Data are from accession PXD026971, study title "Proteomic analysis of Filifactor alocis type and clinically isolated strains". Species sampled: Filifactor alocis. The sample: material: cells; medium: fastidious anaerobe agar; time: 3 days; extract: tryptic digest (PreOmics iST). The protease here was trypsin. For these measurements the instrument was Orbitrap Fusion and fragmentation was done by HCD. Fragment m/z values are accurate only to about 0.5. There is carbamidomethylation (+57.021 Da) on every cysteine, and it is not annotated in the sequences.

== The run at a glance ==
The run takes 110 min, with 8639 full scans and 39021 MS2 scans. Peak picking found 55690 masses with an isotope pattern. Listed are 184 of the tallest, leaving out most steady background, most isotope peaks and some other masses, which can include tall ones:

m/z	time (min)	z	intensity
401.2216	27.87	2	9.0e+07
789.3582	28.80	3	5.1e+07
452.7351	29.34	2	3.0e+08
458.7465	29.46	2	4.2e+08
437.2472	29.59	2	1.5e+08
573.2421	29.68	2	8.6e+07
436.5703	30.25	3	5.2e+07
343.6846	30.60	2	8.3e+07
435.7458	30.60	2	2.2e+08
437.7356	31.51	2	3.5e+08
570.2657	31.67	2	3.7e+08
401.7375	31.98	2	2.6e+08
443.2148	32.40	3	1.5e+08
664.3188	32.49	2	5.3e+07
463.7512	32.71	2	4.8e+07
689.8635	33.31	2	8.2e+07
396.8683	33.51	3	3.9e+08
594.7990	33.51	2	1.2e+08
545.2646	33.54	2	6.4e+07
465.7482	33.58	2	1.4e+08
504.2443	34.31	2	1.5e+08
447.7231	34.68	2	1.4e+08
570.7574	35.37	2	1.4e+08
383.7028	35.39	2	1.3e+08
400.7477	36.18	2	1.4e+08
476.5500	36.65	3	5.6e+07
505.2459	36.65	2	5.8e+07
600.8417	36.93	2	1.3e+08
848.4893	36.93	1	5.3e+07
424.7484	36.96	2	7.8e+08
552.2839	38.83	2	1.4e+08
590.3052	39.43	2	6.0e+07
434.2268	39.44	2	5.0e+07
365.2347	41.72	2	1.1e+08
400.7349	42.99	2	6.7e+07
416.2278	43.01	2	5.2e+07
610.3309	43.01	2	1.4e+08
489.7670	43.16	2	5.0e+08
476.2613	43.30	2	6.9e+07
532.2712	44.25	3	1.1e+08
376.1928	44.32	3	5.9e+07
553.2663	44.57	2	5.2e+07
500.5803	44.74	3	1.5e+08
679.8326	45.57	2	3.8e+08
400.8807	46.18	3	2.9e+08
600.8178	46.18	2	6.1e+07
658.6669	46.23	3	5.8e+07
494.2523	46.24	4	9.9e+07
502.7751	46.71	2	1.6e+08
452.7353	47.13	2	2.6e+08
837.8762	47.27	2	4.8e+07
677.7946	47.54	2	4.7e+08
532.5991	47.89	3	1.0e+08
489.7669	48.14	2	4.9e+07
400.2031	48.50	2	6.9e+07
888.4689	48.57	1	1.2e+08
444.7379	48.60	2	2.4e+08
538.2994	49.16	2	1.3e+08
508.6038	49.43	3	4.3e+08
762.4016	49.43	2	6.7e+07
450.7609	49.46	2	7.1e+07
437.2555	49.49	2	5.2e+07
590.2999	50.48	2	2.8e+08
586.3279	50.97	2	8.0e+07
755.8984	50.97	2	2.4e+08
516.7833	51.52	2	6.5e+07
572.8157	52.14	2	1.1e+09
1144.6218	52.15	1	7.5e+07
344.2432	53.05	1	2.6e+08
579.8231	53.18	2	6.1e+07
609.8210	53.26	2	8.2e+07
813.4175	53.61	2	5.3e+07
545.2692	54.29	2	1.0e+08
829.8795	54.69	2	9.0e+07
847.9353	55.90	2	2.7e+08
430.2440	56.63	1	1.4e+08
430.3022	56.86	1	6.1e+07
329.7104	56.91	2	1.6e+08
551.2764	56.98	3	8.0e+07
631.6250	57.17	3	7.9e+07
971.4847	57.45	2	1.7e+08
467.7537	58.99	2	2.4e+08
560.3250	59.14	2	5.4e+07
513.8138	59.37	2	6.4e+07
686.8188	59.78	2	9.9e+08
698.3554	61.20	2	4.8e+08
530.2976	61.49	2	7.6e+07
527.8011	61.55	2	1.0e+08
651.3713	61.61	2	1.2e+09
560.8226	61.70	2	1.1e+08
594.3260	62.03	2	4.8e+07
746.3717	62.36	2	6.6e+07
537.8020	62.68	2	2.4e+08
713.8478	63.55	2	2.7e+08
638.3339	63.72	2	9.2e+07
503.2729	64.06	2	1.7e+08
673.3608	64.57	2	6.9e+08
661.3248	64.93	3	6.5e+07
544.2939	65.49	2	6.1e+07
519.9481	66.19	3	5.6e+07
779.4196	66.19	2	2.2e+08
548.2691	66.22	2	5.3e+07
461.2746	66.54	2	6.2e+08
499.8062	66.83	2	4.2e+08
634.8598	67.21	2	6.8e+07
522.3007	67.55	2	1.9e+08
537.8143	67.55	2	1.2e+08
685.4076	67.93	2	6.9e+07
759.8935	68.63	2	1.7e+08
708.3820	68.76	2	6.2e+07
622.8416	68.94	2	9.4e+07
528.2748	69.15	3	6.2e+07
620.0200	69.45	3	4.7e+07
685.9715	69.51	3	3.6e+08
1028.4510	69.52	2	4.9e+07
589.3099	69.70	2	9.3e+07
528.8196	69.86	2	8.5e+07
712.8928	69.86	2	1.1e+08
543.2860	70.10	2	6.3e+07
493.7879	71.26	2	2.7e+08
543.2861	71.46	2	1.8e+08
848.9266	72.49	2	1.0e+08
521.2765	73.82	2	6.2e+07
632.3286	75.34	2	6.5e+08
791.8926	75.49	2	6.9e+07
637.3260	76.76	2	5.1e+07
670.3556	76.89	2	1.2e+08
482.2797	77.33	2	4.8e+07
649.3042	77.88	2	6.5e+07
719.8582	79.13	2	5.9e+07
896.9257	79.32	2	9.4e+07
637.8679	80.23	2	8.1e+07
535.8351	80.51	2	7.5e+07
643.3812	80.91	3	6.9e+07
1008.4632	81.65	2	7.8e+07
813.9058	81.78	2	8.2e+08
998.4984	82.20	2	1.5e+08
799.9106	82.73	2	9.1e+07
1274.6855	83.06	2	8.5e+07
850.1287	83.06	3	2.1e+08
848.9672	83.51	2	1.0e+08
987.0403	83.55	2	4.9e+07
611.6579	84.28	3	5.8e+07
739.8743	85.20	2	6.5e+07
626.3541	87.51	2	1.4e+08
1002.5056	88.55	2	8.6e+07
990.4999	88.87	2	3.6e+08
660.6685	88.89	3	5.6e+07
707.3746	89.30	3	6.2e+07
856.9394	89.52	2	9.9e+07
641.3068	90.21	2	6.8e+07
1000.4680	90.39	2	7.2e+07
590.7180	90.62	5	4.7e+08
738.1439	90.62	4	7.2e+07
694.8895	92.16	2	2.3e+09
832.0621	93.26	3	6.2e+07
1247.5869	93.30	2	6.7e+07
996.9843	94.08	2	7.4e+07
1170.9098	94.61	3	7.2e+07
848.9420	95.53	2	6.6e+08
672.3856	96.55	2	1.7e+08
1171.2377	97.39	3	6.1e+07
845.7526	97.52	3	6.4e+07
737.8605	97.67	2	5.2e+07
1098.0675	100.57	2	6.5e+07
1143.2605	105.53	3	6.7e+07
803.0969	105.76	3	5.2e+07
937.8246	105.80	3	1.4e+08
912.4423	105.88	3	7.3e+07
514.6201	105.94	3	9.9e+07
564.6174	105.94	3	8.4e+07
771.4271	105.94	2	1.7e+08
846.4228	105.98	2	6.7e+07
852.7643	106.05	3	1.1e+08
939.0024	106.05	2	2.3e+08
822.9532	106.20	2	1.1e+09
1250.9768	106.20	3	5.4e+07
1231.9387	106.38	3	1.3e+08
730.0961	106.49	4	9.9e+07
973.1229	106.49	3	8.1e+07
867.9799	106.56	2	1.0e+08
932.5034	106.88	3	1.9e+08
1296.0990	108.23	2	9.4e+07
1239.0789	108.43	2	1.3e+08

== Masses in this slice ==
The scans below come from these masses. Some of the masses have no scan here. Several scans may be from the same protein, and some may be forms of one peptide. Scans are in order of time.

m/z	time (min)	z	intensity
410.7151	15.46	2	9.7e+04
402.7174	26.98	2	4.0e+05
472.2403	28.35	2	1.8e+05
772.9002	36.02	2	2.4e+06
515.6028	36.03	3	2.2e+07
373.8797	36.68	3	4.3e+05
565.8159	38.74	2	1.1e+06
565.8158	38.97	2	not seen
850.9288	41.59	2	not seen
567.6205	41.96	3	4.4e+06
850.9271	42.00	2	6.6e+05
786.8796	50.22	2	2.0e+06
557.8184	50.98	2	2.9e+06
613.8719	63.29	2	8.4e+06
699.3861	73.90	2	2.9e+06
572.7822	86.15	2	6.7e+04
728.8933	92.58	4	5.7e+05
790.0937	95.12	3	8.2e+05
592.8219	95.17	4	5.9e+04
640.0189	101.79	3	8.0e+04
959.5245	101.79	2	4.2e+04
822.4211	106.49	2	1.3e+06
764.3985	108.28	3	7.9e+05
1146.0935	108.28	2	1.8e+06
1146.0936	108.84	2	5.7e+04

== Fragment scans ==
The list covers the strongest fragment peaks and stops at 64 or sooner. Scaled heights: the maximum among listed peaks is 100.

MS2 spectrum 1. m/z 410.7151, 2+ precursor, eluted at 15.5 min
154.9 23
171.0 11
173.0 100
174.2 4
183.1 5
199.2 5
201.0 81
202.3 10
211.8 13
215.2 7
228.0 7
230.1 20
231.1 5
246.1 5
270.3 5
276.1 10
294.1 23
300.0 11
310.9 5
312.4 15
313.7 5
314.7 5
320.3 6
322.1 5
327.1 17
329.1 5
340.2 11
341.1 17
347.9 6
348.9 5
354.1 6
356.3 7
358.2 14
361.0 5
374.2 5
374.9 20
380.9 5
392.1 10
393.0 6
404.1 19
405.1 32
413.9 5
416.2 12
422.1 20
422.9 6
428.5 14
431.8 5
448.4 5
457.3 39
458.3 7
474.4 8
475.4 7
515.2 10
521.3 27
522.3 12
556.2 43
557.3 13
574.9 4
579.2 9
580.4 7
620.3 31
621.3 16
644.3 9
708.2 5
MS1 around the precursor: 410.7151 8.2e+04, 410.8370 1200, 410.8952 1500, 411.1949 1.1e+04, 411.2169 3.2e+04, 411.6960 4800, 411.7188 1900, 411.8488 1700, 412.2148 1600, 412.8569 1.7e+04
Assignments:
* 173.0 = a2
* 201.0 = b2
* 405.1 = y3-NH3
* 620.3 = y5
* 521.3 = y4
* 294.1 = y2
* 422.1 = y3
* 404.1 = y3-H2O
* 621.3 = y5 M+1
* 522.3 = y4 M+1
* 300.0 = b3
* 276.1 = y2-H2O
* 183.1 = b2-H2O
Putative peptide: AEVVQM(ox)K
Confidence in the match: 99%
Protein: Flotillin-like protein FloA (floA, D6GTG3)

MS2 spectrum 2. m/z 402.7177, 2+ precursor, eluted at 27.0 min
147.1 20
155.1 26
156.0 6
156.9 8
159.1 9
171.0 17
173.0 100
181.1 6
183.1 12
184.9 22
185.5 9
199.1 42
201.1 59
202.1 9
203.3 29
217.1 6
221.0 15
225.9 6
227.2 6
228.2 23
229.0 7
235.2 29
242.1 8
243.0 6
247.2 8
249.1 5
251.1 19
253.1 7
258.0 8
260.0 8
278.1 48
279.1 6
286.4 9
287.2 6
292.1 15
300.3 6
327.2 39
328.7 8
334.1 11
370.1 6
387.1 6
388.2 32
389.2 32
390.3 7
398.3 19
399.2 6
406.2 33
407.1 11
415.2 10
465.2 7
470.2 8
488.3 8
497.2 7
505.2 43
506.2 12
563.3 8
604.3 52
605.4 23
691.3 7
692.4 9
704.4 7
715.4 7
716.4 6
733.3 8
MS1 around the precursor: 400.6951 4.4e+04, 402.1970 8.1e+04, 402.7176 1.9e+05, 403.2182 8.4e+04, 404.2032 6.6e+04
Relative to scan 1, this peptide measures about 15.99 Da lighter. The peaks in common include scan 1's b2 and b3. Moved by the same mass: scan 1's y2 to 278.1, y3 to 406.2, y4 to 505.2, y5 to 604.3.
Assignments:
* 173.0 = a2
* 201.1 = b2
* 604.3 = y5
* 278.1 = y2
* 505.2 = y4
* 406.2 = y3
* 388.2 = y3-H2O
* 605.4 = y5 M+1
* 147.1 = y1
* 506.2 = y4 M+1
* 183.1 = b2-H2O
* 407.1 = y3 M+1
* 260.0 = y2-H2O
* 488.3 = y4-NH3
* 733.3 = y6
* 715.4 = y6-H2O
* 253.1 = y4²⁺
* 300.3 = b3
* 399.2 = b4
Putative peptide: AEVVQMK
Confidence in the match: 99%
Protein: Flotillin-like protein FloA (floA, D6GTG3)

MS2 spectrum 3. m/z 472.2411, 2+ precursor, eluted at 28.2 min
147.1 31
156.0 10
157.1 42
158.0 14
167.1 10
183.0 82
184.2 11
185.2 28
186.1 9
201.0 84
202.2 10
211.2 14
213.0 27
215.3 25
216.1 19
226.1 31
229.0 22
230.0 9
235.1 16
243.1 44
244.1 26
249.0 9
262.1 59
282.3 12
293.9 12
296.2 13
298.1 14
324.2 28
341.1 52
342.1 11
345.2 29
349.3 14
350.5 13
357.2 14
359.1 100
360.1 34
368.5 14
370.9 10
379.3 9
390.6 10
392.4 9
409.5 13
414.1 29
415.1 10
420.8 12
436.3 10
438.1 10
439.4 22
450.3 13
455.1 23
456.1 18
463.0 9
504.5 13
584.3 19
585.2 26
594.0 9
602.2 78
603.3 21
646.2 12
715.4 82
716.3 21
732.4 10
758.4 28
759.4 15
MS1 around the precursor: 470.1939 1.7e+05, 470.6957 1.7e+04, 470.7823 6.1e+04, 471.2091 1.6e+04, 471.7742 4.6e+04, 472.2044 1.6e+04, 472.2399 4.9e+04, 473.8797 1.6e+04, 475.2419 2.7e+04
Assignments:
* 359.1 = y3
* 201.0 = a2
* 715.4 = y6
* 602.2 = y5
* 262.1 = y2
* 341.1 = y3-H2O
* 360.1 = y3 M+1
* 147.1 = y1
* 324.2 = b3-H2O
* 585.2 = b5
* 229.0 = b2
* 716.3 = y6 M+1
* 603.3 = y5 M+1
* 211.2 = b2-H2O
Putative peptide: EVLENPDK
Confidence in the match: 99%
Protein: Flotillin-like protein FloA (floA, D6GTG3)

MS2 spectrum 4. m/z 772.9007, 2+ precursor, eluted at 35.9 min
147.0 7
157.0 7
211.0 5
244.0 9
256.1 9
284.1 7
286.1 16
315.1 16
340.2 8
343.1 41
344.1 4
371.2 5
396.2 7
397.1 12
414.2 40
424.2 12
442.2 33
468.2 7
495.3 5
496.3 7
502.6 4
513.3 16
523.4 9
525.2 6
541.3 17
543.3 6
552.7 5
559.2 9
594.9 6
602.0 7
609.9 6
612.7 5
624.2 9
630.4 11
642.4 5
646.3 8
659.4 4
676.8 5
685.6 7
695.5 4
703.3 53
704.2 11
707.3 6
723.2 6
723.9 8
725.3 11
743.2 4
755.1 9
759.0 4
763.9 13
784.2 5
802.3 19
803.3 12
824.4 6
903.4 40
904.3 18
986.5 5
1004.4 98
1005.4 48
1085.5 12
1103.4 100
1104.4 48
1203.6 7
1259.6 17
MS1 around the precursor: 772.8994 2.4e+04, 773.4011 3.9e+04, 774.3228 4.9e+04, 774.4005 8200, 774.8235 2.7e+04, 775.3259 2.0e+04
Assignments:
* 1103.4 = y11
* 1004.4 = y10
* 703.3 = y7
* 1005.4 = y10 M+1
* 1104.4 = y11 M+1
* 343.1 = b4
* 414.2 = a5
* 903.4 = y9
* 442.2 = b5
* 802.3 = y8
* 904.3 = y9 M+1
* 1259.6 = y13
* 541.3 = b6
* 513.3 = a6
* 286.1 = b3
* 315.1 = a4
* 763.9 = parent-H2O²⁺
* 424.2 = b5-H2O
* 1085.5 = y11-H2O
* 803.3 = y8 M+1
* 704.2 = y7 M+1
* 630.4 = y13²⁺
* 725.3 = b8-H2O
* 624.2 = b7-H2O
* 523.4 = b6-H2O
* 559.2 = y5
* 646.3 = y6
* 284.1 = y2
* 157.0 = b2
* 602.0 = y12²⁺
* 147.0 = y1
* 824.4 = b9-H2O
* 543.3 = y11-H2O²⁺
* 371.2 = y3
* 642.4 = b7
* 743.2 = b8
Putative peptide: VGEGVVTTVGSSTSHK
Confidence in the match: 99%
Protein: Flotillin-like protein FloA (floA, D6GTG3)

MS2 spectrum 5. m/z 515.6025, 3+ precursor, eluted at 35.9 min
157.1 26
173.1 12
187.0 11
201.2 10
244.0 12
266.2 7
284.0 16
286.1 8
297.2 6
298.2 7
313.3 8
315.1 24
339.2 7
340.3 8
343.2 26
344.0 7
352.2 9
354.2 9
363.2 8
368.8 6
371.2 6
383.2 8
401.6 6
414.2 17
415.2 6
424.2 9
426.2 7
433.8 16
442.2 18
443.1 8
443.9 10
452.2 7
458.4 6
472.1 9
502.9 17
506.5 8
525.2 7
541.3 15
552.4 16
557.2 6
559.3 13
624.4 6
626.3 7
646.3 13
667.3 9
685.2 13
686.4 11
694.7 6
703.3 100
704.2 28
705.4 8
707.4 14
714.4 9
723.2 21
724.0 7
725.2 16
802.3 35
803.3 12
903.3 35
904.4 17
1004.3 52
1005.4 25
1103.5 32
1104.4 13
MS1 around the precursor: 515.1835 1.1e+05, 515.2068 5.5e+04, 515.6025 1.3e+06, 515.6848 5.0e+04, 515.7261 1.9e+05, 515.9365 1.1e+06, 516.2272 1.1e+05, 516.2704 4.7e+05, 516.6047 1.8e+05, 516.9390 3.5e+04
Same neutral mass as scan 4, in a different charge state and at about the same time. The peaks in common include scan 4's y3, y5, y6, y7, y8, y9, y10 and y11.
Assignments:
* 703.3 = y7
* 1004.3 = y10
* 802.3 = y8
* 903.3 = y9
* 1103.5 = y11
* 704.2 = y7 M+1
* 157.1 = b2
* 343.2 = b4
* 1005.4 = y10 M+1
* 315.1 = a4
* 723.2 = y15²⁺
* 442.2 = b5
* 502.9 = y10²⁺
* 414.2 = a5
* 904.4 = y9 M+1
* 552.4 = y11²⁺
* 284.0 = y2
* 541.3 = b6
* 646.3 = y6
* 1104.4 = y11 M+1
* 559.3 = y5
* 803.3 = y8 M+1
* 472.1 = y4
* 354.2 = y3-NH3
* 352.2 = y7²⁺
* 424.2 = b5-H2O
* 714.4 = y15-H2O²⁺
* 286.1 = b3
* 452.2 = y9²⁺
* 266.2 = y2-H2O
* 368.8 = y11³⁺
* 624.4 = b7-H2O
* 694.7 = y14²⁺
* 371.2 = y3
Putative peptide: VGEGVVTTVGSSTSHK
Confidence in the match: 99%
Protein: Flotillin-like protein FloA (floA, D6GTG3)

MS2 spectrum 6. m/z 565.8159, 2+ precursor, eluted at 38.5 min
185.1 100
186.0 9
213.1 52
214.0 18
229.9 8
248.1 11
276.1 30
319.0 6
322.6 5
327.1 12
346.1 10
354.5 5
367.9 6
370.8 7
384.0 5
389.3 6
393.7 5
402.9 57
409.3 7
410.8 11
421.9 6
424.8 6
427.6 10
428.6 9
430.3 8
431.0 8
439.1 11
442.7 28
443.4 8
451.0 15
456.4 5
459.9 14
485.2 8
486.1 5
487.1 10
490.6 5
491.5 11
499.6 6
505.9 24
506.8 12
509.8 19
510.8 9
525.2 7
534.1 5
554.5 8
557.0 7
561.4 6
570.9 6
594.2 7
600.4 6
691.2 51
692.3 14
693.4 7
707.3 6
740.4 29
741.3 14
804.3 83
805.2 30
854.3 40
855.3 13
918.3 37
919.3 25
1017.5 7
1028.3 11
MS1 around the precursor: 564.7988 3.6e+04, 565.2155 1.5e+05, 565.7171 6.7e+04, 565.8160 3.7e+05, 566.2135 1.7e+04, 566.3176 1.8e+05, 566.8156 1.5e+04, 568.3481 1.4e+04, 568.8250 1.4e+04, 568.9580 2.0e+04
Assignments:
* 185.1 = a2
* 804.3 = y7
* 402.9 = y7²⁺
* 213.1 = b2
* 918.3 = y8
* 805.2 = y7 M+1
* 919.3 = y8 M+1
* 459.9 = y8²⁺
* 327.1 = b3
* 248.1 = y2
* 430.3 = y4-NH3
* 1017.5 = y9
* 707.3 = y6
* 319.0 = y3
Putative peptide: IVNPM(ox)IQATK
Confidence in the match: 99%
Protein: Flotillin-like protein FloA (floA, D6GTG3)

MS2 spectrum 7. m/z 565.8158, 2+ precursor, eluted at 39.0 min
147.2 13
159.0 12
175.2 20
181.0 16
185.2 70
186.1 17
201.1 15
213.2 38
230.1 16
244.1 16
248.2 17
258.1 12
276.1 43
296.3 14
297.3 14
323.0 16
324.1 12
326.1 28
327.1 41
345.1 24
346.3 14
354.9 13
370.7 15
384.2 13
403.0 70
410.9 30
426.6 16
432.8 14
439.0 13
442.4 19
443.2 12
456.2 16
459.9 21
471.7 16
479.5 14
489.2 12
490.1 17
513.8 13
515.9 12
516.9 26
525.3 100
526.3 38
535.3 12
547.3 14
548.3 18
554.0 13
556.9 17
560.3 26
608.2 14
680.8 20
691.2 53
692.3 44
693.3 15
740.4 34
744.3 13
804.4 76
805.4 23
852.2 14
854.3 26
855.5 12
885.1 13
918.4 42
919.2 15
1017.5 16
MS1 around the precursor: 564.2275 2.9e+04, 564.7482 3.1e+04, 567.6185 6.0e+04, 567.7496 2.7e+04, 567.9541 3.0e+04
The same precursor as scan 6 and at about the same time. The peaks in common include scan 6's b2, b3, y2, y7, y7²⁺, y8, y8²⁺ and y9.
Assignments:
* 804.4 = y7
* 185.2 = a2
* 403.0 = y7²⁺
* 918.4 = y8
* 327.1 = b3
* 213.2 = b2
* 560.3 = y5
* 805.4 = y7 M+1
* 459.9 = y8²⁺
* 556.9 = parent-H2O²⁺
* 248.2 = y2
* 1017.5 = y9
* 919.2 = y8 M+1
* 147.2 = y1
Putative peptide: IVNPM(ox)IQATK
Confidence in the match: 98%
Protein: Flotillin-like protein FloA (floA, D6GTG3)

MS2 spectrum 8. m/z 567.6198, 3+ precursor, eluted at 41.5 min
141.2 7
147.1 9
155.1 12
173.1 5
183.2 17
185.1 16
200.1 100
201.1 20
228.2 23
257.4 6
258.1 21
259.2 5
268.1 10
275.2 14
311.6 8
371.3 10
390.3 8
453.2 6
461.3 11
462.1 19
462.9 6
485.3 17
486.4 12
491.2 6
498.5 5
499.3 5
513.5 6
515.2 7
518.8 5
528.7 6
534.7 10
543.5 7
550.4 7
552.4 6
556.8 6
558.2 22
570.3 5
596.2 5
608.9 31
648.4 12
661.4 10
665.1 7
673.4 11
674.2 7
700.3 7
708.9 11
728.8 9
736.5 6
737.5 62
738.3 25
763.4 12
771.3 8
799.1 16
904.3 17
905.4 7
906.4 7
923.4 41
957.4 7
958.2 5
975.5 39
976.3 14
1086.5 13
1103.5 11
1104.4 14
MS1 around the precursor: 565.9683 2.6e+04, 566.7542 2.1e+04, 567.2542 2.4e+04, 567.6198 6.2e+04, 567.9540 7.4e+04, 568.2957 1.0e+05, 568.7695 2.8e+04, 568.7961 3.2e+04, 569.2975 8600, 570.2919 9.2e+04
Assignments:
* 200.1 = a2
* 737.5 = y14²⁺
* 975.5 = y9
* 608.9 = y11²⁺
* 228.2 = b2
* 258.1 = y2-NH3
* 485.3 = b5
* 904.3 = y8
* 275.2 = y2
* 976.3 = y9 M+1
* 461.3 = y4
* 673.4 = y12²⁺
* 1103.5 = y10
* 708.9 = y13²⁺
* 661.4 = y6
* 268.1 = b3-NH3
* 147.1 = y1
* 390.3 = y3
* 905.4 = y8 M+1
* 552.4 = y10²⁺
* 453.2 = y8²⁺
* 570.3 = a6
Putative peptide: NIGAELQADQAEADKK
Confidence in the match: 99%
Protein: Flotillin-like protein FloA (floA, D6GTG3)

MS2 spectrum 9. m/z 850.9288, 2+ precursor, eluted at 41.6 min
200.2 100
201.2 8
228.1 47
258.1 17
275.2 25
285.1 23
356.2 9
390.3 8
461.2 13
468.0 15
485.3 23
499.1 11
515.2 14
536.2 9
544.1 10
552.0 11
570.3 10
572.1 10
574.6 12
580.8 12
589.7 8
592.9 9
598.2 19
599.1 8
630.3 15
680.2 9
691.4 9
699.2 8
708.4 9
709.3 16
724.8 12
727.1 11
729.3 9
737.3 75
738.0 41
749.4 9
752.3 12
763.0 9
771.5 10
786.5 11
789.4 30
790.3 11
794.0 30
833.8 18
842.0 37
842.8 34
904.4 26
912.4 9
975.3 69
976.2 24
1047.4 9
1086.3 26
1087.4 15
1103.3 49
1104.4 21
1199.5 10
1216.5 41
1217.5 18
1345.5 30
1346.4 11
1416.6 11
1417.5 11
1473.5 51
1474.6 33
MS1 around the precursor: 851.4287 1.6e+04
The same neutral mass as scan 8, in a different charge state and at about the same time. Recurring here: that scan's b5, y2, y3, y4, y8, y9, y10 and y14²⁺.
Assignments:
* 200.2 = a2
* 737.3 = y14²⁺
* 975.3 = y9
* 1473.5 = y14
* 1103.3 = y10
* 228.1 = b2
* 1216.5 = y11
* 842.0 = parent-H2O²⁺
* 1474.6 = y14 M+1
* 794.0 = y15²⁺
* 789.4 = y7
* 1345.5 = y12
* 1086.3 = y10-NH3
* 904.4 = y8
* 275.2 = y2
* 976.2 = y9 M+1
* 485.3 = b5
* 285.1 = b3
* 1104.4 = y10 M+1
* 598.2 = b6
* 1217.5 = y11 M+1
* 258.1 = y2-NH3
* 709.3 = b7-NH3
* 1087.4 = y10-NH3 M+1
* 468.0 = b5-NH3
* 461.2 = y4
* 1346.4 = y12 M+1
* 1416.6 = y13
* 790.3 = y7 M+1
* 1417.5 = y13 M+1
* 1199.5 = y11-NH3
* 570.3 = a6
* 912.4 = b9
* 708.4 = b7-H2O
* 356.2 = b4
* 390.3 = y3
* 599.1 = b6 M+1
Putative peptide: NIGAELQADQAEADKK
Confidence in the match: 99%
Protein: Flotillin-like protein FloA (floA, D6GTG3)

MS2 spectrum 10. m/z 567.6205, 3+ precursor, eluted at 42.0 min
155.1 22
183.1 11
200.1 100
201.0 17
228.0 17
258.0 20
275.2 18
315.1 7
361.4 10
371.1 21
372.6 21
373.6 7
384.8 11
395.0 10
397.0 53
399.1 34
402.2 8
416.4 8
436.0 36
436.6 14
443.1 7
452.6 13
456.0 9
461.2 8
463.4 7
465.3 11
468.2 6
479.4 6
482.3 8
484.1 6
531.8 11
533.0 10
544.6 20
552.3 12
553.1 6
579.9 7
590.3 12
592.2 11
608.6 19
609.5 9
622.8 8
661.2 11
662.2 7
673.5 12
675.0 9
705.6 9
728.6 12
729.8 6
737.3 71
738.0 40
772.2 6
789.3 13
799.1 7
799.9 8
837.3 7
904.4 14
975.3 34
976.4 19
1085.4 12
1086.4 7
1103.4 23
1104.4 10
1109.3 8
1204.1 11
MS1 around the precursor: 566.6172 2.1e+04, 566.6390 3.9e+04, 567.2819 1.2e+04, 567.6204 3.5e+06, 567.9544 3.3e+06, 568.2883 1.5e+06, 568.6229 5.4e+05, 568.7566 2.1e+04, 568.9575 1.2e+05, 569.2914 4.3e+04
The same precursor as scan 8 and at about the same time. The peaks in common include that scan's y6, y8, y9, y10, y10²⁺, y11²⁺, y12²⁺ and y14²⁺.
Assignments:
* 200.1 = a2
* 737.3 = y14²⁺
* 975.3 = y9
* 399.1 = b8²⁺
* 1103.4 = y10
* 976.4 = y9 M+1
* 608.6 = y11²⁺
* 275.2 = y2
* 228.0 = b2
* 904.4 = y8
* 789.3 = y7
* 452.6 = y8²⁺
* 552.3 = y10²⁺
* 590.3 = y5
* 673.5 = y12²⁺
* 661.2 = y6
* 1104.4 = y10 M+1
* 461.2 = y4
* 772.2 = y7-NH3
* 468.2 = b5-NH3
* 479.4 = y9-H2O²⁺
Putative peptide: NIGAELQADQAEADKK
Confidence in the match: 99%
Protein: Flotillin-like protein FloA (floA, D6GTG3)

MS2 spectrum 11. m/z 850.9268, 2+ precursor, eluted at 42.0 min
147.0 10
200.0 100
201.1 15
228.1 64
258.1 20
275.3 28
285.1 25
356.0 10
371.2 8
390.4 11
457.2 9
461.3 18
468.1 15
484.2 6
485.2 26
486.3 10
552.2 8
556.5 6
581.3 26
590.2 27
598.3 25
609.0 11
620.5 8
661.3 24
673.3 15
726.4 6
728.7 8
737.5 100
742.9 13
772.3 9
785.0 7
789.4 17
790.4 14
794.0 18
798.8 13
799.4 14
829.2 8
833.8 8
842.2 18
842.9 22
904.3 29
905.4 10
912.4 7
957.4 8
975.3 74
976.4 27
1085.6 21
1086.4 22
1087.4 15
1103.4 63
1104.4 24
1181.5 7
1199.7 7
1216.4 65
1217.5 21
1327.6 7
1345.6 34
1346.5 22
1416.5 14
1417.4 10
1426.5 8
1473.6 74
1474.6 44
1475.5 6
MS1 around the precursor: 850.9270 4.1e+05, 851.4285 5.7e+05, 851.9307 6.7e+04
Same neutral mass as scan 10, at another charge and at about the same time. Recurring here: that scan's y7, y8, y9, y10, y10²⁺, y11²⁺, y12²⁺ and y14²⁺.
Assignments:
* 737.5 = y14²⁺
* 200.0 = a2
* 975.3 = y9
* 1473.6 = y14
* 1216.4 = y11
* 228.1 = b2
* 1103.4 = y10
* 1474.6 = y14 M+1
* 1345.6 = y12
* 904.3 = y8
* 275.3 = y2
* 976.4 = y9 M+1
* 590.2 = y5
* 485.2 = b5
* 581.3 = b6-NH3
* 598.3 = b6
* 285.1 = b3
* 661.3 = y6
* 1104.4 = y10 M+1
* 1086.4 = y10-NH3
* 1346.5 = y12 M+1
* 1217.5 = y11 M+1
* 258.1 = y2-NH3
* 794.0 = y15²⁺
* 842.2 = parent-H2O²⁺
* 461.3 = y4
* 789.4 = y7
* 468.1 = b5-NH3
* 673.3 = y12²⁺
* 1087.4 = y10-NH3 M+1
* 1416.5 = y13
* 609.0 = y11²⁺
* 486.3 = b5 M+1
* 356.0 = b4
* 147.0 = y1
* 1417.4 = y13 M+1
* 905.4 = y8 M+1
* 772.3 = y7-NH3
* 457.2 = a5
* 957.4 = y9-H2O
* 552.2 = y10²⁺
* 1426.5 = b14
* 785.0 = y15-H2O²⁺
* 1327.6 = y12-H2O
* 1199.7 = y11-NH3
* 912.4 = b9
* 726.4 = b7
Putative peptide: NIGAELQADQAEADKK
Confidence in the match: 99%
Protein: Flotillin-like protein FloA (floA, D6GTG3)

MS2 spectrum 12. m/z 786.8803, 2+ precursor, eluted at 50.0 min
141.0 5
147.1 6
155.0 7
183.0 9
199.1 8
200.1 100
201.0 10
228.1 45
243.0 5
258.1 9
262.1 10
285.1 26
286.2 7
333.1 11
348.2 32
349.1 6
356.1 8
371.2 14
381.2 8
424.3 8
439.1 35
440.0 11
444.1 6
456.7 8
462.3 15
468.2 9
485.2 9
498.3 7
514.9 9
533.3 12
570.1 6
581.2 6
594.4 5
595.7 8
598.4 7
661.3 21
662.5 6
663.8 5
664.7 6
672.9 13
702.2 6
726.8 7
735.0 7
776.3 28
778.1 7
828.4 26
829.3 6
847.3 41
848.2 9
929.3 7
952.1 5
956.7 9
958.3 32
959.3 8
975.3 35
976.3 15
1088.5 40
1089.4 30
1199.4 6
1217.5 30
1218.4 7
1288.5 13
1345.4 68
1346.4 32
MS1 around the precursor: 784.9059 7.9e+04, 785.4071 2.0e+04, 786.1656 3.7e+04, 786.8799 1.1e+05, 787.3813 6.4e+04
Against scan 8, this peptide measures about 128.09 Da lighter. The peaks in common include that scan's b2, b5 and y1. Shifted by that mass: that scan's y3 to 262.1 (y2 here), y4 to 333.1 (y3 here), y6 to 533.3 (y5 here), y8 to 776.3 (y7 here), y9 to 847.3 (y8 here).
Assignments:
* 200.1 = a2
* 1345.4 = y13
* 228.1 = b2
* 847.3 = y8
* 1088.5 = y10
* 975.3 = y9
* 958.3 = y9-NH3
* 1346.4 = y13 M+1
* 1089.4 = y10 M+1
* 1217.5 = y11
* 776.3 = y7
* 285.1 = b3
* 661.3 = y6
* 976.3 = y9 M+1
* 462.3 = y4
* 1288.5 = y12
* 533.3 = y5
* 333.1 = y3
* 262.1 = y2
* 468.2 = b5-NH3
* 485.2 = b5
* 848.2 = y8 M+1
* 356.1 = b4
* 959.3 = y9-NH3 M+1
* 424.3 = y8²⁺
* 1218.4 = y11 M+1
* 598.4 = b6
* 1199.4 = y11-H2O
* 581.2 = b6-NH3
* 147.1 = y1
* 662.5 = y6 M+1
* 570.1 = a6
* 444.1 = y4-H2O
Putative peptide: NIGAELQADQAEADK
Confidence in the match: 99%
Protein: Flotillin-like protein FloA (floA, D6GTG3)

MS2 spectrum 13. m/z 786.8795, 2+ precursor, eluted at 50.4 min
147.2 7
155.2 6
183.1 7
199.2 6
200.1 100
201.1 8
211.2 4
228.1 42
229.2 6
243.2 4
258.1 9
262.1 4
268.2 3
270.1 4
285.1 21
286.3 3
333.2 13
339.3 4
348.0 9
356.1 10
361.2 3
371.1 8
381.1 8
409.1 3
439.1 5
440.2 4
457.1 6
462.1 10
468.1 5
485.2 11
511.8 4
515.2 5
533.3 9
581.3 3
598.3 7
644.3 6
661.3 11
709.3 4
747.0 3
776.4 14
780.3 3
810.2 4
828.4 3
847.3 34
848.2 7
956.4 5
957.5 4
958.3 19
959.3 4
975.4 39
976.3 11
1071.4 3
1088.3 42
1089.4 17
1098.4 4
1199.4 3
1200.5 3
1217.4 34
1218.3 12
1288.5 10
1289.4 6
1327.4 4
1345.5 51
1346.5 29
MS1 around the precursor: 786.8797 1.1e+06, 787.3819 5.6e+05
Same precursor as scan 12 and at about the same time. Recurring here: scan 12's y6, y7, y8, y9, y10, y11, y12 and y13.
Assignments:
* 200.1 = a2
* 1345.5 = y13
* 228.1 = b2
* 1088.3 = y10
* 975.4 = y9
* 1217.4 = y11
* 847.3 = y8
* 1346.5 = y13 M+1
* 285.1 = b3
* 958.3 = y9-NH3
* 1089.4 = y10 M+1
* 776.4 = y7
* 333.2 = y3
* 1218.3 = y11 M+1
* 976.3 = y9 M+1
* 485.2 = b5
* 661.3 = y6
* 462.1 = y4
* 1288.5 = y12
* 356.1 = b4
* 533.3 = y5
* 147.2 = y1
* 848.2 = y8 M+1
* 598.3 = b6
* 457.1 = a5
* 644.3 = y6-NH3
* 1289.4 = y12 M+1
* 515.2 = y5-H2O
* 468.1 = b5-NH3
* 262.1 = y2
* 959.3 = y9-NH3 M+1
* 709.3 = b7-NH3
* 268.2 = b3-NH3
* 1071.4 = y10-NH3
* 1200.5 = y11-NH3
* 581.3 = b6-NH3
* 780.3 = b8-NH3
Putative peptide: NIGAELQADQAEADK
Confidence in the match: 99%
Protein: Flotillin-like protein FloA (floA, D6GTG3)

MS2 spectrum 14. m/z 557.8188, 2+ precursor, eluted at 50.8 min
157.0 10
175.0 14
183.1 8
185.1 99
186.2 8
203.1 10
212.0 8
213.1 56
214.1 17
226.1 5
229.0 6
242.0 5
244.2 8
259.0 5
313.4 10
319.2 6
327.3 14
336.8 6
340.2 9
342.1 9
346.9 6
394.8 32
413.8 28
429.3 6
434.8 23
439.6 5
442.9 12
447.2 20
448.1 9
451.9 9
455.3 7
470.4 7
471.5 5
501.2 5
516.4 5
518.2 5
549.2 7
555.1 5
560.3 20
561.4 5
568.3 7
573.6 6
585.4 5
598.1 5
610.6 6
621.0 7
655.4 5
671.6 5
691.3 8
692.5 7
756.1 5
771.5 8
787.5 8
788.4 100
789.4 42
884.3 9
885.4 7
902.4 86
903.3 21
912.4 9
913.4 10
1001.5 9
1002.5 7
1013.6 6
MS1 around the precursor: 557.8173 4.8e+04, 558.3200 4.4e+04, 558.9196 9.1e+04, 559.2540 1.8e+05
Relative to scan 7, the neutral mass is about 15.99 Da lighter. Shared peaks include scan 7's b2, b3 and y5. Shifted by that mass, divided by the ion's charge: scan 7's y7 to 788.4, y7²⁺ to 394.8, y8 to 902.4, y8²⁺ to 451.9, y9 to 1001.5.
Assignments:
* 788.4 = y7
* 185.1 = a2
* 902.4 = y8
* 213.1 = b2
* 789.4 = y7 M+1
* 394.8 = y7²⁺
* 903.3 = y8 M+1
* 560.3 = y5
* 447.2 = y4
* 327.3 = b3
* 442.9 = y8-H2O²⁺
* 451.9 = y8²⁺
* 1001.5 = y9
* 771.5 = y7-NH3
* 691.3 = y6
* 1002.5 = y9 M+1
* 319.2 = y3
* 429.3 = y4-H2O
* 555.1 = b5
* 561.4 = y5 M+1
Putative peptide: IVNPMIQATK
Confidence in the match: 99%
Protein: Flotillin-like protein FloA (floA, D6GTG3)

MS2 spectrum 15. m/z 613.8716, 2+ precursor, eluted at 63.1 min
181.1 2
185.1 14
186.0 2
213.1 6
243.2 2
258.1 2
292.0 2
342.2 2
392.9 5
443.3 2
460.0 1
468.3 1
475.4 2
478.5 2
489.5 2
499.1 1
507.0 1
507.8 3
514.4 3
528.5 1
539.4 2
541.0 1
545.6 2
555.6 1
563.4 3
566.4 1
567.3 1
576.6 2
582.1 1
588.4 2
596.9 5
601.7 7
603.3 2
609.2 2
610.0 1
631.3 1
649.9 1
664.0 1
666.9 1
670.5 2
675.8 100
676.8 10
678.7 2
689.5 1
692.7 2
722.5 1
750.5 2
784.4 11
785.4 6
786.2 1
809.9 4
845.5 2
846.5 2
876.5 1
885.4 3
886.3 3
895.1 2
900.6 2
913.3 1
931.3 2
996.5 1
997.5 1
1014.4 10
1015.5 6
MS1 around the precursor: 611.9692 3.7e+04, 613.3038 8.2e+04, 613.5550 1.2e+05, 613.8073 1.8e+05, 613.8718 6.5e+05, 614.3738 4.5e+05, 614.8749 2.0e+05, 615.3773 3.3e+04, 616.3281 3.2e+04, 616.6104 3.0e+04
Assignments:
* 185.1 = a2
* 784.4 = y8
* 1014.4 = y10
* 213.1 = b2
* 785.4 = y8 M+1
* 1015.5 = y10 M+1
* 392.9 = y8²⁺
* 885.4 = y9
* 507.8 = y10²⁺
* 670.5 = y7-NH3
* 475.4 = y5
* 588.4 = y6
Putative peptide: VIETPVISAVAK
Confidence in the match: 90%
Protein: Flotillin-like protein FloA (floA, D6GTG3)

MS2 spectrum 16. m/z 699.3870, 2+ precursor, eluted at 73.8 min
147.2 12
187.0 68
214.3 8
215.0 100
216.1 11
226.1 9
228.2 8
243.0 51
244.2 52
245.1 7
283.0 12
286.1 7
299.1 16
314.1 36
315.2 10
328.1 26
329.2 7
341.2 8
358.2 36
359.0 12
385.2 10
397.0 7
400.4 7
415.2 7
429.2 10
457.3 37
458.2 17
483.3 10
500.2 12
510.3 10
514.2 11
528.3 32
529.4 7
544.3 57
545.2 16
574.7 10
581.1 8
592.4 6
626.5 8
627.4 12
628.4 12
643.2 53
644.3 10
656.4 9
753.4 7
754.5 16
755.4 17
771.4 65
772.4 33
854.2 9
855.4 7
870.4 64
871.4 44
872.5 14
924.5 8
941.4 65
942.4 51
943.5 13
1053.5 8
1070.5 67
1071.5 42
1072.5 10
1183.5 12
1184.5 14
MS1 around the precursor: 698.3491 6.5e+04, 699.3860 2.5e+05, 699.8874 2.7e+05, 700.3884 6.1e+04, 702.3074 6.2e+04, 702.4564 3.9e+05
Assignments:
* 215.0 = b2
* 187.0 = a2
* 1070.5 = y10
* 771.4 = y7
* 941.4 = y9 or b9
* 870.4 = y8
* 544.3 = y5
* 643.2 = y6
* 244.2 = y2
* 871.4 = y8 M+1
* 1071.5 = y10 M+1
* 457.3 = y4 or b4
* 358.2 = y3
* 772.4 = y7 M+1
* 528.3 = b5
* 328.1 = b3
* 755.4 = b7
* 754.5 = y7-NH3
* 545.2 = y5 M+1
* 1183.5 = y11
* 500.2 = a5
* 627.4 = b6
* 147.2 = y1
* 644.3 = y6 M+1
* 429.2 = a4
* 510.3 = b5-H2O
* 226.1 = y2-H2O
* 341.2 = y3-NH3
* 1053.5 = y10-NH3
* 529.4 = b5 M+1
* 753.4 = y7-H2O
* 592.4 = y11²⁺
Putative peptide: DVLEAVQVSVNPK
Confidence in the match: 99%
Protein: Flotillin-like protein FloA (floA, D6GTG3)

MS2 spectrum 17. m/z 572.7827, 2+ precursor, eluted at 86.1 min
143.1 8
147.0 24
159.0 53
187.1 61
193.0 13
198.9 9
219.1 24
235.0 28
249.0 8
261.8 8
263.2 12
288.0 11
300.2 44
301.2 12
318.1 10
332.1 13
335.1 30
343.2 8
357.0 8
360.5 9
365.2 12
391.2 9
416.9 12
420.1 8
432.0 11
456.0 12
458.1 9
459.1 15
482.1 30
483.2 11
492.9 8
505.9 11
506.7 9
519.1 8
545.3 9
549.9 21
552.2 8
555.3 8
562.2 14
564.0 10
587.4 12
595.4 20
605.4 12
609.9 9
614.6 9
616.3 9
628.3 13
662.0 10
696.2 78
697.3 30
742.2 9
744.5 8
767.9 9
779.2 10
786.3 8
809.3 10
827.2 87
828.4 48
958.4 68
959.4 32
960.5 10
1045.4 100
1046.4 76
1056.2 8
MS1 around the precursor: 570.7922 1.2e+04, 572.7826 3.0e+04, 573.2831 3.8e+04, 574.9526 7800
Assignments:
* 1045.4 = y9
* 827.2 = y7
* 696.2 = y6
* 1046.4 = y9 M+1
* 958.4 = y8
* 187.1 = b2
* 159.0 = a2
* 828.4 = y7 M+1
* 959.4 = y8 M+1
* 482.1 = y4
* 697.3 = y6 M+1
* 335.1 = y3
* 147.0 = y1
* 483.2 = y4 M+1
* 809.3 = y7-H2O
* 318.1 = b3
Putative peptide: VSMMTLFGMK
Confidence in the match: 99%
Protein: Flotillin-like protein FloA (floA, D6GTG3)

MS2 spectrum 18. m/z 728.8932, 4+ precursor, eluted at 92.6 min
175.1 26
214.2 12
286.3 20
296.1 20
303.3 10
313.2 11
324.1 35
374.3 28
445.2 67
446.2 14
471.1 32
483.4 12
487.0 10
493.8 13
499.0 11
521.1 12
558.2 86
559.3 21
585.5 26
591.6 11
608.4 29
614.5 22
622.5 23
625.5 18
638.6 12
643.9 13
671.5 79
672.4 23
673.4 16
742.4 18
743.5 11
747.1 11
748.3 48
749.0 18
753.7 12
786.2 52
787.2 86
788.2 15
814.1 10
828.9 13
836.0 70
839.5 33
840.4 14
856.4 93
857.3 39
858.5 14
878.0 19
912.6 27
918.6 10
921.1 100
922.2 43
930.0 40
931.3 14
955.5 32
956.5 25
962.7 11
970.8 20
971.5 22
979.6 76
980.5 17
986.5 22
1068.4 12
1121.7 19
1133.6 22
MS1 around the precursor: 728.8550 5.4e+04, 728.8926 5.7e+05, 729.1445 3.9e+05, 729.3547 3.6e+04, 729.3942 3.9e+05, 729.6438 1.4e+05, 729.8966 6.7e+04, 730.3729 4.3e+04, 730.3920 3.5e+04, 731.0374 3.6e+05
Assignments:
* 921.1 = b18-H2O²⁺
* 856.4 = y8
* 787.2 = b7
* 558.2 = y5
* 671.5 = y6
* 979.6 = b19²⁺
* 836.0 = b16²⁺
* 445.2 = y4
* 786.2 = y16²⁺ or b15²⁺
* 748.3 = b22³⁺
* 930.0 = b18²⁺
* 857.3 = y8 M+1
* 955.5 = y9
* 374.3 = y3
* 175.1 = y1
* 956.5 = y9 M+1
* 672.4 = y6 M+1
* 559.3 = y5 M+1
* 1121.7 = b22²⁺
* 742.4 = y7
* 788.2 = b7 M+1
* 446.2 = y4 M+1
* 743.5 = y7 M+1
* 303.3 = y2
Putative peptide: LSTDKLEAHYLAGGDVTSVVNALIAAQR
Confidence in the match: 99%
Protein: Flotillin-like protein FloA (floA, D6GTG3)

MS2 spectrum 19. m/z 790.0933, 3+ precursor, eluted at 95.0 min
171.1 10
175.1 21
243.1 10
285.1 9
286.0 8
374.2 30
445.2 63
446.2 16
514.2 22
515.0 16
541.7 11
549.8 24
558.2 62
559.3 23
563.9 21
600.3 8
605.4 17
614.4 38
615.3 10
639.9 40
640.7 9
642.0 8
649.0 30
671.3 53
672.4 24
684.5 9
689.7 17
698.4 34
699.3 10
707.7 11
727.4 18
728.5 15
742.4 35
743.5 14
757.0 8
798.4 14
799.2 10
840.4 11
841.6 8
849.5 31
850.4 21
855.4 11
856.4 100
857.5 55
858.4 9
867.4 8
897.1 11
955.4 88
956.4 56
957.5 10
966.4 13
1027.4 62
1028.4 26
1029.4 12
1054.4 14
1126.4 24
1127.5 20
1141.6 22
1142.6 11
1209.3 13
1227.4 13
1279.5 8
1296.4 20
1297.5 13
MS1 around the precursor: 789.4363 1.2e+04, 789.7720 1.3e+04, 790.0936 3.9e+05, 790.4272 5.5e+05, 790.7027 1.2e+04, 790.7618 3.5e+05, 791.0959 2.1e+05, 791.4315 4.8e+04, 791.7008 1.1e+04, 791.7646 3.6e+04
Relative to scan 18, this peptide measures about 544.29 Da lighter. Shared peaks include that scan's y1, y3, y4, y5, y6, y7, y8 and y9. Moved by the same mass, divided by the ion's charge: that scan's b7 to 243.1 (b2 here), b16²⁺ to 563.9 (b11²⁺ here), b19²⁺ to 707.7 (b14²⁺ here), b22²⁺ to 849.5 (b17²⁺ here).
Assignments:
* 856.4 = y8
* 955.4 = y9
* 445.2 = y4
* 558.2 = y5
* 1027.4 = b10
* 956.4 = y9 M+1
* 857.5 = y8 M+1
* 671.3 = y6
* 614.4 = b12²⁺
* 742.4 = y7
* 698.4 = b14-H2O²⁺
* 849.5 = b17²⁺
* 649.0 = b13-H2O²⁺
* 374.2 = y3
* 1028.4 = b10 M+1
* 672.4 = y6 M+1
* 1126.4 = b11
* 559.3 = y5 M+1
* 514.2 = b10²⁺
* 1141.6 = y11
* 563.9 = b11²⁺
* 175.1 = y1
* 1127.5 = b11 M+1
* 727.4 = b6
* 605.4 = b12-H2O²⁺
* 446.2 = y4 M+1
* 743.5 = y7 M+1
* 798.4 = b7
* 1054.4 = y10 or y21-H2O²⁺
* 1227.4 = b12
* 840.4 = b17-H2O²⁺
* 897.1 = b18-H2O²⁺
* 855.4 = b8
* 1142.6 = y11 M+1
* 707.7 = b14²⁺
* 243.1 = b2
* 285.1 = y2-H2O
* 757.0 = b15²⁺
Putative peptide: LEAHYLAGGDVTSVVNALIAAQR
Confidence in the match: 99%
Protein: Flotillin-like protein FloA (floA, D6GTG3)

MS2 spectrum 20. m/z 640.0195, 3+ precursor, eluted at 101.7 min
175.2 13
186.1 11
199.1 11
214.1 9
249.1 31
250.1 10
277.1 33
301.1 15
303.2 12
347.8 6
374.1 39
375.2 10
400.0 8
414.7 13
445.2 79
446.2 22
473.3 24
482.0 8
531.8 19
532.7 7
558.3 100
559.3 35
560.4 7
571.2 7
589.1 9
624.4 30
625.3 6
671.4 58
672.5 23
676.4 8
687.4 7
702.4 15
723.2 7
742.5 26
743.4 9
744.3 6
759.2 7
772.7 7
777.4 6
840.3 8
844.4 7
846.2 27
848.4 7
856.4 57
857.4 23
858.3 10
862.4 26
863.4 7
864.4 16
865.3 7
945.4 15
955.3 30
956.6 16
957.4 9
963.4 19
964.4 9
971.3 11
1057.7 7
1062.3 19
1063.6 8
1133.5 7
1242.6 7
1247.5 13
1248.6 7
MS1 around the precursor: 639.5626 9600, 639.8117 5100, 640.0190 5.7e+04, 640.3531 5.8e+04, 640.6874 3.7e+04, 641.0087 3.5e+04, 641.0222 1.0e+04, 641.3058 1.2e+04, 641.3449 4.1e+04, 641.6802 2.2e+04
Compared with scan 19, this peptide measures about 450.22 Da lighter. Recurring here: scan 19's y1, y3, y4, y5, y6, y7 and y8. Moved by the same mass, divided by the ion's charge: scan 19's b6 to 277.1 (b2 here), b11 to 676.4 (b7 here), b12 to 777.4 (b8 here), b15²⁺ to 531.8 (b11²⁺ here), b17²⁺ to 624.4 (b13²⁺ here).
Assignments:
* 558.3 = y5
* 445.2 = y4
* 671.4 = y6
* 856.4 = y8
* 374.1 = y3
* 559.3 = y5 M+1
* 277.1 = b2
* 249.1 = a2
* 624.4 = b13²⁺
* 742.5 = y7
* 473.3 = b10-H2O²⁺
* 857.4 = y8 M+1
* 672.5 = y6 M+1
* 446.2 = y4 M+1
* 963.4 = b10
* 531.8 = b11²⁺
* 1062.3 = b11
* 864.4 = b9
* 945.4 = b10-H2O
* 1247.5 = b13
* 175.2 = y1
* 303.2 = y2
* 375.2 = y3 M+1
* 964.4 = b10 M+1
* 743.4 = y7 M+1
* 589.1 = b12²⁺
* 676.4 = b7
* 772.7 = b16²⁺
* 865.3 = b9 M+1
* 1248.6 = b13 M+1
* 1242.6 = y12
* 571.2 = y11²⁺
* 777.4 = b8
Putative peptide: YLAGGDVTSVVNALIAAQR
Confidence in the match: 99%
Protein: Flotillin-like protein FloA (floA, D6GTG3)

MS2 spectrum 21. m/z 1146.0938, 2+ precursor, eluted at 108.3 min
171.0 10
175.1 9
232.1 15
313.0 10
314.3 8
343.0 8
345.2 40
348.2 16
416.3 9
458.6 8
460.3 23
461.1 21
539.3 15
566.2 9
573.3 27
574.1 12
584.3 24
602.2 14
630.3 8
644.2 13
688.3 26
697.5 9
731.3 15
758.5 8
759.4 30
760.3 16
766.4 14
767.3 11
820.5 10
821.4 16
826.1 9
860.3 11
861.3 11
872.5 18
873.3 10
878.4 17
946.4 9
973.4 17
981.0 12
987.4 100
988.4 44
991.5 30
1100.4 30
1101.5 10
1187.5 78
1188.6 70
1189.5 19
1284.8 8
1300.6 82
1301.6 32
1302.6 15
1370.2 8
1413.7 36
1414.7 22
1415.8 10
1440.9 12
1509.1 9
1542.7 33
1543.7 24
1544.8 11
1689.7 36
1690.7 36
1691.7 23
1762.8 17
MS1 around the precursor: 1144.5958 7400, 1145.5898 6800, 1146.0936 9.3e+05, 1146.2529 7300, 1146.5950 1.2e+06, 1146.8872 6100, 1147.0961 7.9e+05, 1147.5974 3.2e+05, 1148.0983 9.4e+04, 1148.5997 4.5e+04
Assignments:
* 987.4 = y9
* 1300.6 = y12
* 1187.5 = y11
* 1188.6 = y11 M+1
* 988.4 = y9 M+1
* 345.2 = y3
* 1690.7 = y15 M+1
* 1413.7 = y13
* 1689.7 = y15
* 1542.7 = y14
* 1301.6 = y12 M+1
* 759.4 = y7
* 1100.4 = y10
* 991.5 = b10
* 573.3 = y5
* 688.3 = y6
* 1543.7 = y14 M+1
* 584.3 = b7-H2O
* 460.3 = y4
* 1414.7 = y13 M+1
* 872.5 = y8
* 973.4 = b10-H2O
* 878.4 = b9
* 760.3 = y7 M+1
* 731.3 = b8-H2O
* 232.1 = y2
* 602.2 = b7
* 574.1 = y5 M+1
* 860.3 = b9-H2O
* 1101.5 = y10 M+1
* 171.0 = b2
* 175.1 = y1
Putative peptide: GLDSGTAFEILSIDIADIDIGR
Confidence in the match: 99%
Protein: Flotillin-like protein FloA (floA, D6GTG3)

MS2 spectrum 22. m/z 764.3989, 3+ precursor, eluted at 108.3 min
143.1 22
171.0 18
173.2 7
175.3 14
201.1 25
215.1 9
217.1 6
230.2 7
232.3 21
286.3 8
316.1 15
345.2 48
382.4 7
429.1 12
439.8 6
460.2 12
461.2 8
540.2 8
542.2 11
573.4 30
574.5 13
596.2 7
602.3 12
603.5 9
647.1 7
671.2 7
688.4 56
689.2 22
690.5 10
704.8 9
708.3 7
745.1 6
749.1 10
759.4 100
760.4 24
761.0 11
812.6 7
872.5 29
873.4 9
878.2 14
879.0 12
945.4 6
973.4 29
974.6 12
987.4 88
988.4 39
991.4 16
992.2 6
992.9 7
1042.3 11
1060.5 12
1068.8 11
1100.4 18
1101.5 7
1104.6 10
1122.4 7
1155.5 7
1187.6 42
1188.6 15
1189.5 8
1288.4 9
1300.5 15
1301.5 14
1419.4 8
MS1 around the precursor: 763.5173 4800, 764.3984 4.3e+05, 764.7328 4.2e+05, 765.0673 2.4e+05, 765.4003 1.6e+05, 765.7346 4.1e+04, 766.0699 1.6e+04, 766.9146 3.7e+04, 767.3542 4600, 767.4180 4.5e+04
Same neutral mass as scan 21, at another charge and at about the same time. Shared peaks include scan 21's y5, y6, y7, y8, y9, y10, y11 and y12.
Assignments:
* 759.4 = y7
* 987.4 = y9
* 688.4 = y6
* 345.2 = y3
* 1187.6 = y11
* 988.4 = y9 M+1
* 573.4 = y5
* 872.5 = y8
* 973.4 = b10-H2O
* 760.4 = y7 M+1
* 689.2 = y6 M+1
* 143.1 = a2
* 232.3 = y2
* 1100.4 = y10
* 171.0 = b2
* 991.4 = b10
* 1300.5 = y12
* 1188.6 = y11 M+1
* 878.2 = b9
* 175.3 = y1
* 1301.5 = y12 M+1
* 574.5 = y5 M+1
* 602.3 = b7
* 460.2 = y4
* 974.6 = b10-H2O M+1
* 749.1 = b8
* 1104.6 = b11
* 873.4 = y8 M+1
* 215.1 = y2-NH3
* 286.3 = b3
* 1101.5 = y10 M+1
* 596.2 = b12²⁺
* 671.2 = y6-NH3
* 173.2 = y3²⁺
* 439.8 = b9²⁺
Putative peptide: GLDSGTAFEILSIDIADIDIGR
Confidence in the match: 99%
Protein: Flotillin-like protein FloA (floA, D6GTG3)

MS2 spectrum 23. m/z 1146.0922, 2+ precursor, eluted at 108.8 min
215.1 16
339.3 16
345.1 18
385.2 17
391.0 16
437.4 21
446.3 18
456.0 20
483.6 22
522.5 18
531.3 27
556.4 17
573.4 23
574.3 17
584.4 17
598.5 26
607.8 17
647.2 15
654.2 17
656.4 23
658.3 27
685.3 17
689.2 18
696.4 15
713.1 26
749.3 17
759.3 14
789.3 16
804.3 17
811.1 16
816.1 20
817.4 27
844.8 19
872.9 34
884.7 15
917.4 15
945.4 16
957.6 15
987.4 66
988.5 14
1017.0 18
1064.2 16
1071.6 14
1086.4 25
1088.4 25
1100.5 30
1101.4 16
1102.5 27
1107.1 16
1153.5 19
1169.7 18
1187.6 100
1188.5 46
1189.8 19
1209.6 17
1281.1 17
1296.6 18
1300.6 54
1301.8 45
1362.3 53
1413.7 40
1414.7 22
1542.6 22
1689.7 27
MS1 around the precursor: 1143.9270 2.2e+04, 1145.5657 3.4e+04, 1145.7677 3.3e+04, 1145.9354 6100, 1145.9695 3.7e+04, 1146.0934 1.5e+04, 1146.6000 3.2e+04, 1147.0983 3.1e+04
The same precursor as scan 21 and at about the same time. The peaks in common include that scan's y7, y9, y10, y11, y12, y13, y14 and y15.
Assignments:
* 1187.6 = y11
* 987.4 = y9
* 1300.6 = y12
* 1188.5 = y11 M+1
* 1413.7 = y13
* 1100.5 = y10
* 531.3 = b6
* 1689.7 = y15
* 1086.4 = b11-H2O
* 573.4 = y5
* 1542.6 = y14
* 1414.7 = y13 M+1
* 345.1 = y3
* 749.3 = b8
* 584.4 = b7-H2O
* 215.1 = y2-NH3
* 1101.4 = y10 M+1
* 759.3 = y7
* 988.5 = y9 M+1
Putative peptide: GLDSGTAFEILSIDIADIDIGR
Confidence in the match: 99%
Protein: Flotillin-like protein FloA (floA, D6GTG3)

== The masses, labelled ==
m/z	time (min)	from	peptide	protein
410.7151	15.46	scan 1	AEVVQM(ox)K	floA
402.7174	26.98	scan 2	AEVVQMK	floA
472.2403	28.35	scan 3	EVLENPDK	floA
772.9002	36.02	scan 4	VGEGVVTTVGSSTSHK	floA
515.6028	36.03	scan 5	VGEGVVTTVGSSTSHK	floA
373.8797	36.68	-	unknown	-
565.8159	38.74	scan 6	IVNPM(ox)IQATK	floA
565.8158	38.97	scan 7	IVNPM(ox)IQATK	floA
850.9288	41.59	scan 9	NIGAELQADQAEADKK	floA
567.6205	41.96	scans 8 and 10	NIGAELQADQAEADKK	floA
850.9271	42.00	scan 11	NIGAELQADQAEADKK	floA
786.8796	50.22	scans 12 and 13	NIGAELQADQAEADK	floA
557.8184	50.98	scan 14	IVNPMIQATK	floA
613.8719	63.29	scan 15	VIETPVISAVAK	floA
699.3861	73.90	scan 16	DVLEAVQVSVNPK	floA
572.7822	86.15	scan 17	VSMMTLFGMK	floA
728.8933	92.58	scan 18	LSTDKLEAHYLAGGDVTSVVNALIAAQR	floA
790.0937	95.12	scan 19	LEAHYLAGGDVTSVVNALIAAQR	floA
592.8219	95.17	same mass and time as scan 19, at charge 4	LEAHYLAGGDVTSVVNALIAAQR	floA
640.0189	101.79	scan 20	YLAGGDVTSVVNALIAAQR	floA
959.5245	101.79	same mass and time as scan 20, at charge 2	YLAGGDVTSVVNALIAAQR	floA
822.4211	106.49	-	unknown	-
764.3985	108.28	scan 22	GLDSGTAFEILSIDIADIDIGR	floA
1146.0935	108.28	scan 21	GLDSGTAFEILSIDIADIDIGR	floA
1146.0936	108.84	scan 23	GLDSGTAFEILSIDIADIDIGR	floA

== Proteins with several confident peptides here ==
- Scans 1, 2, 3, 4, 5, 6, 7, 8, 9, 10, 11, 12, 13, 14, 15, 16, 17, 18, 19, 20, 21, 22 and 23: 13 peptides of Flotillin-like protein FloA (floA, D6GTG3). These scans cover residues 38-47, 56-65, 70-97, 116-140, 173-196, 205-242 and 264-270 of its 323 residues.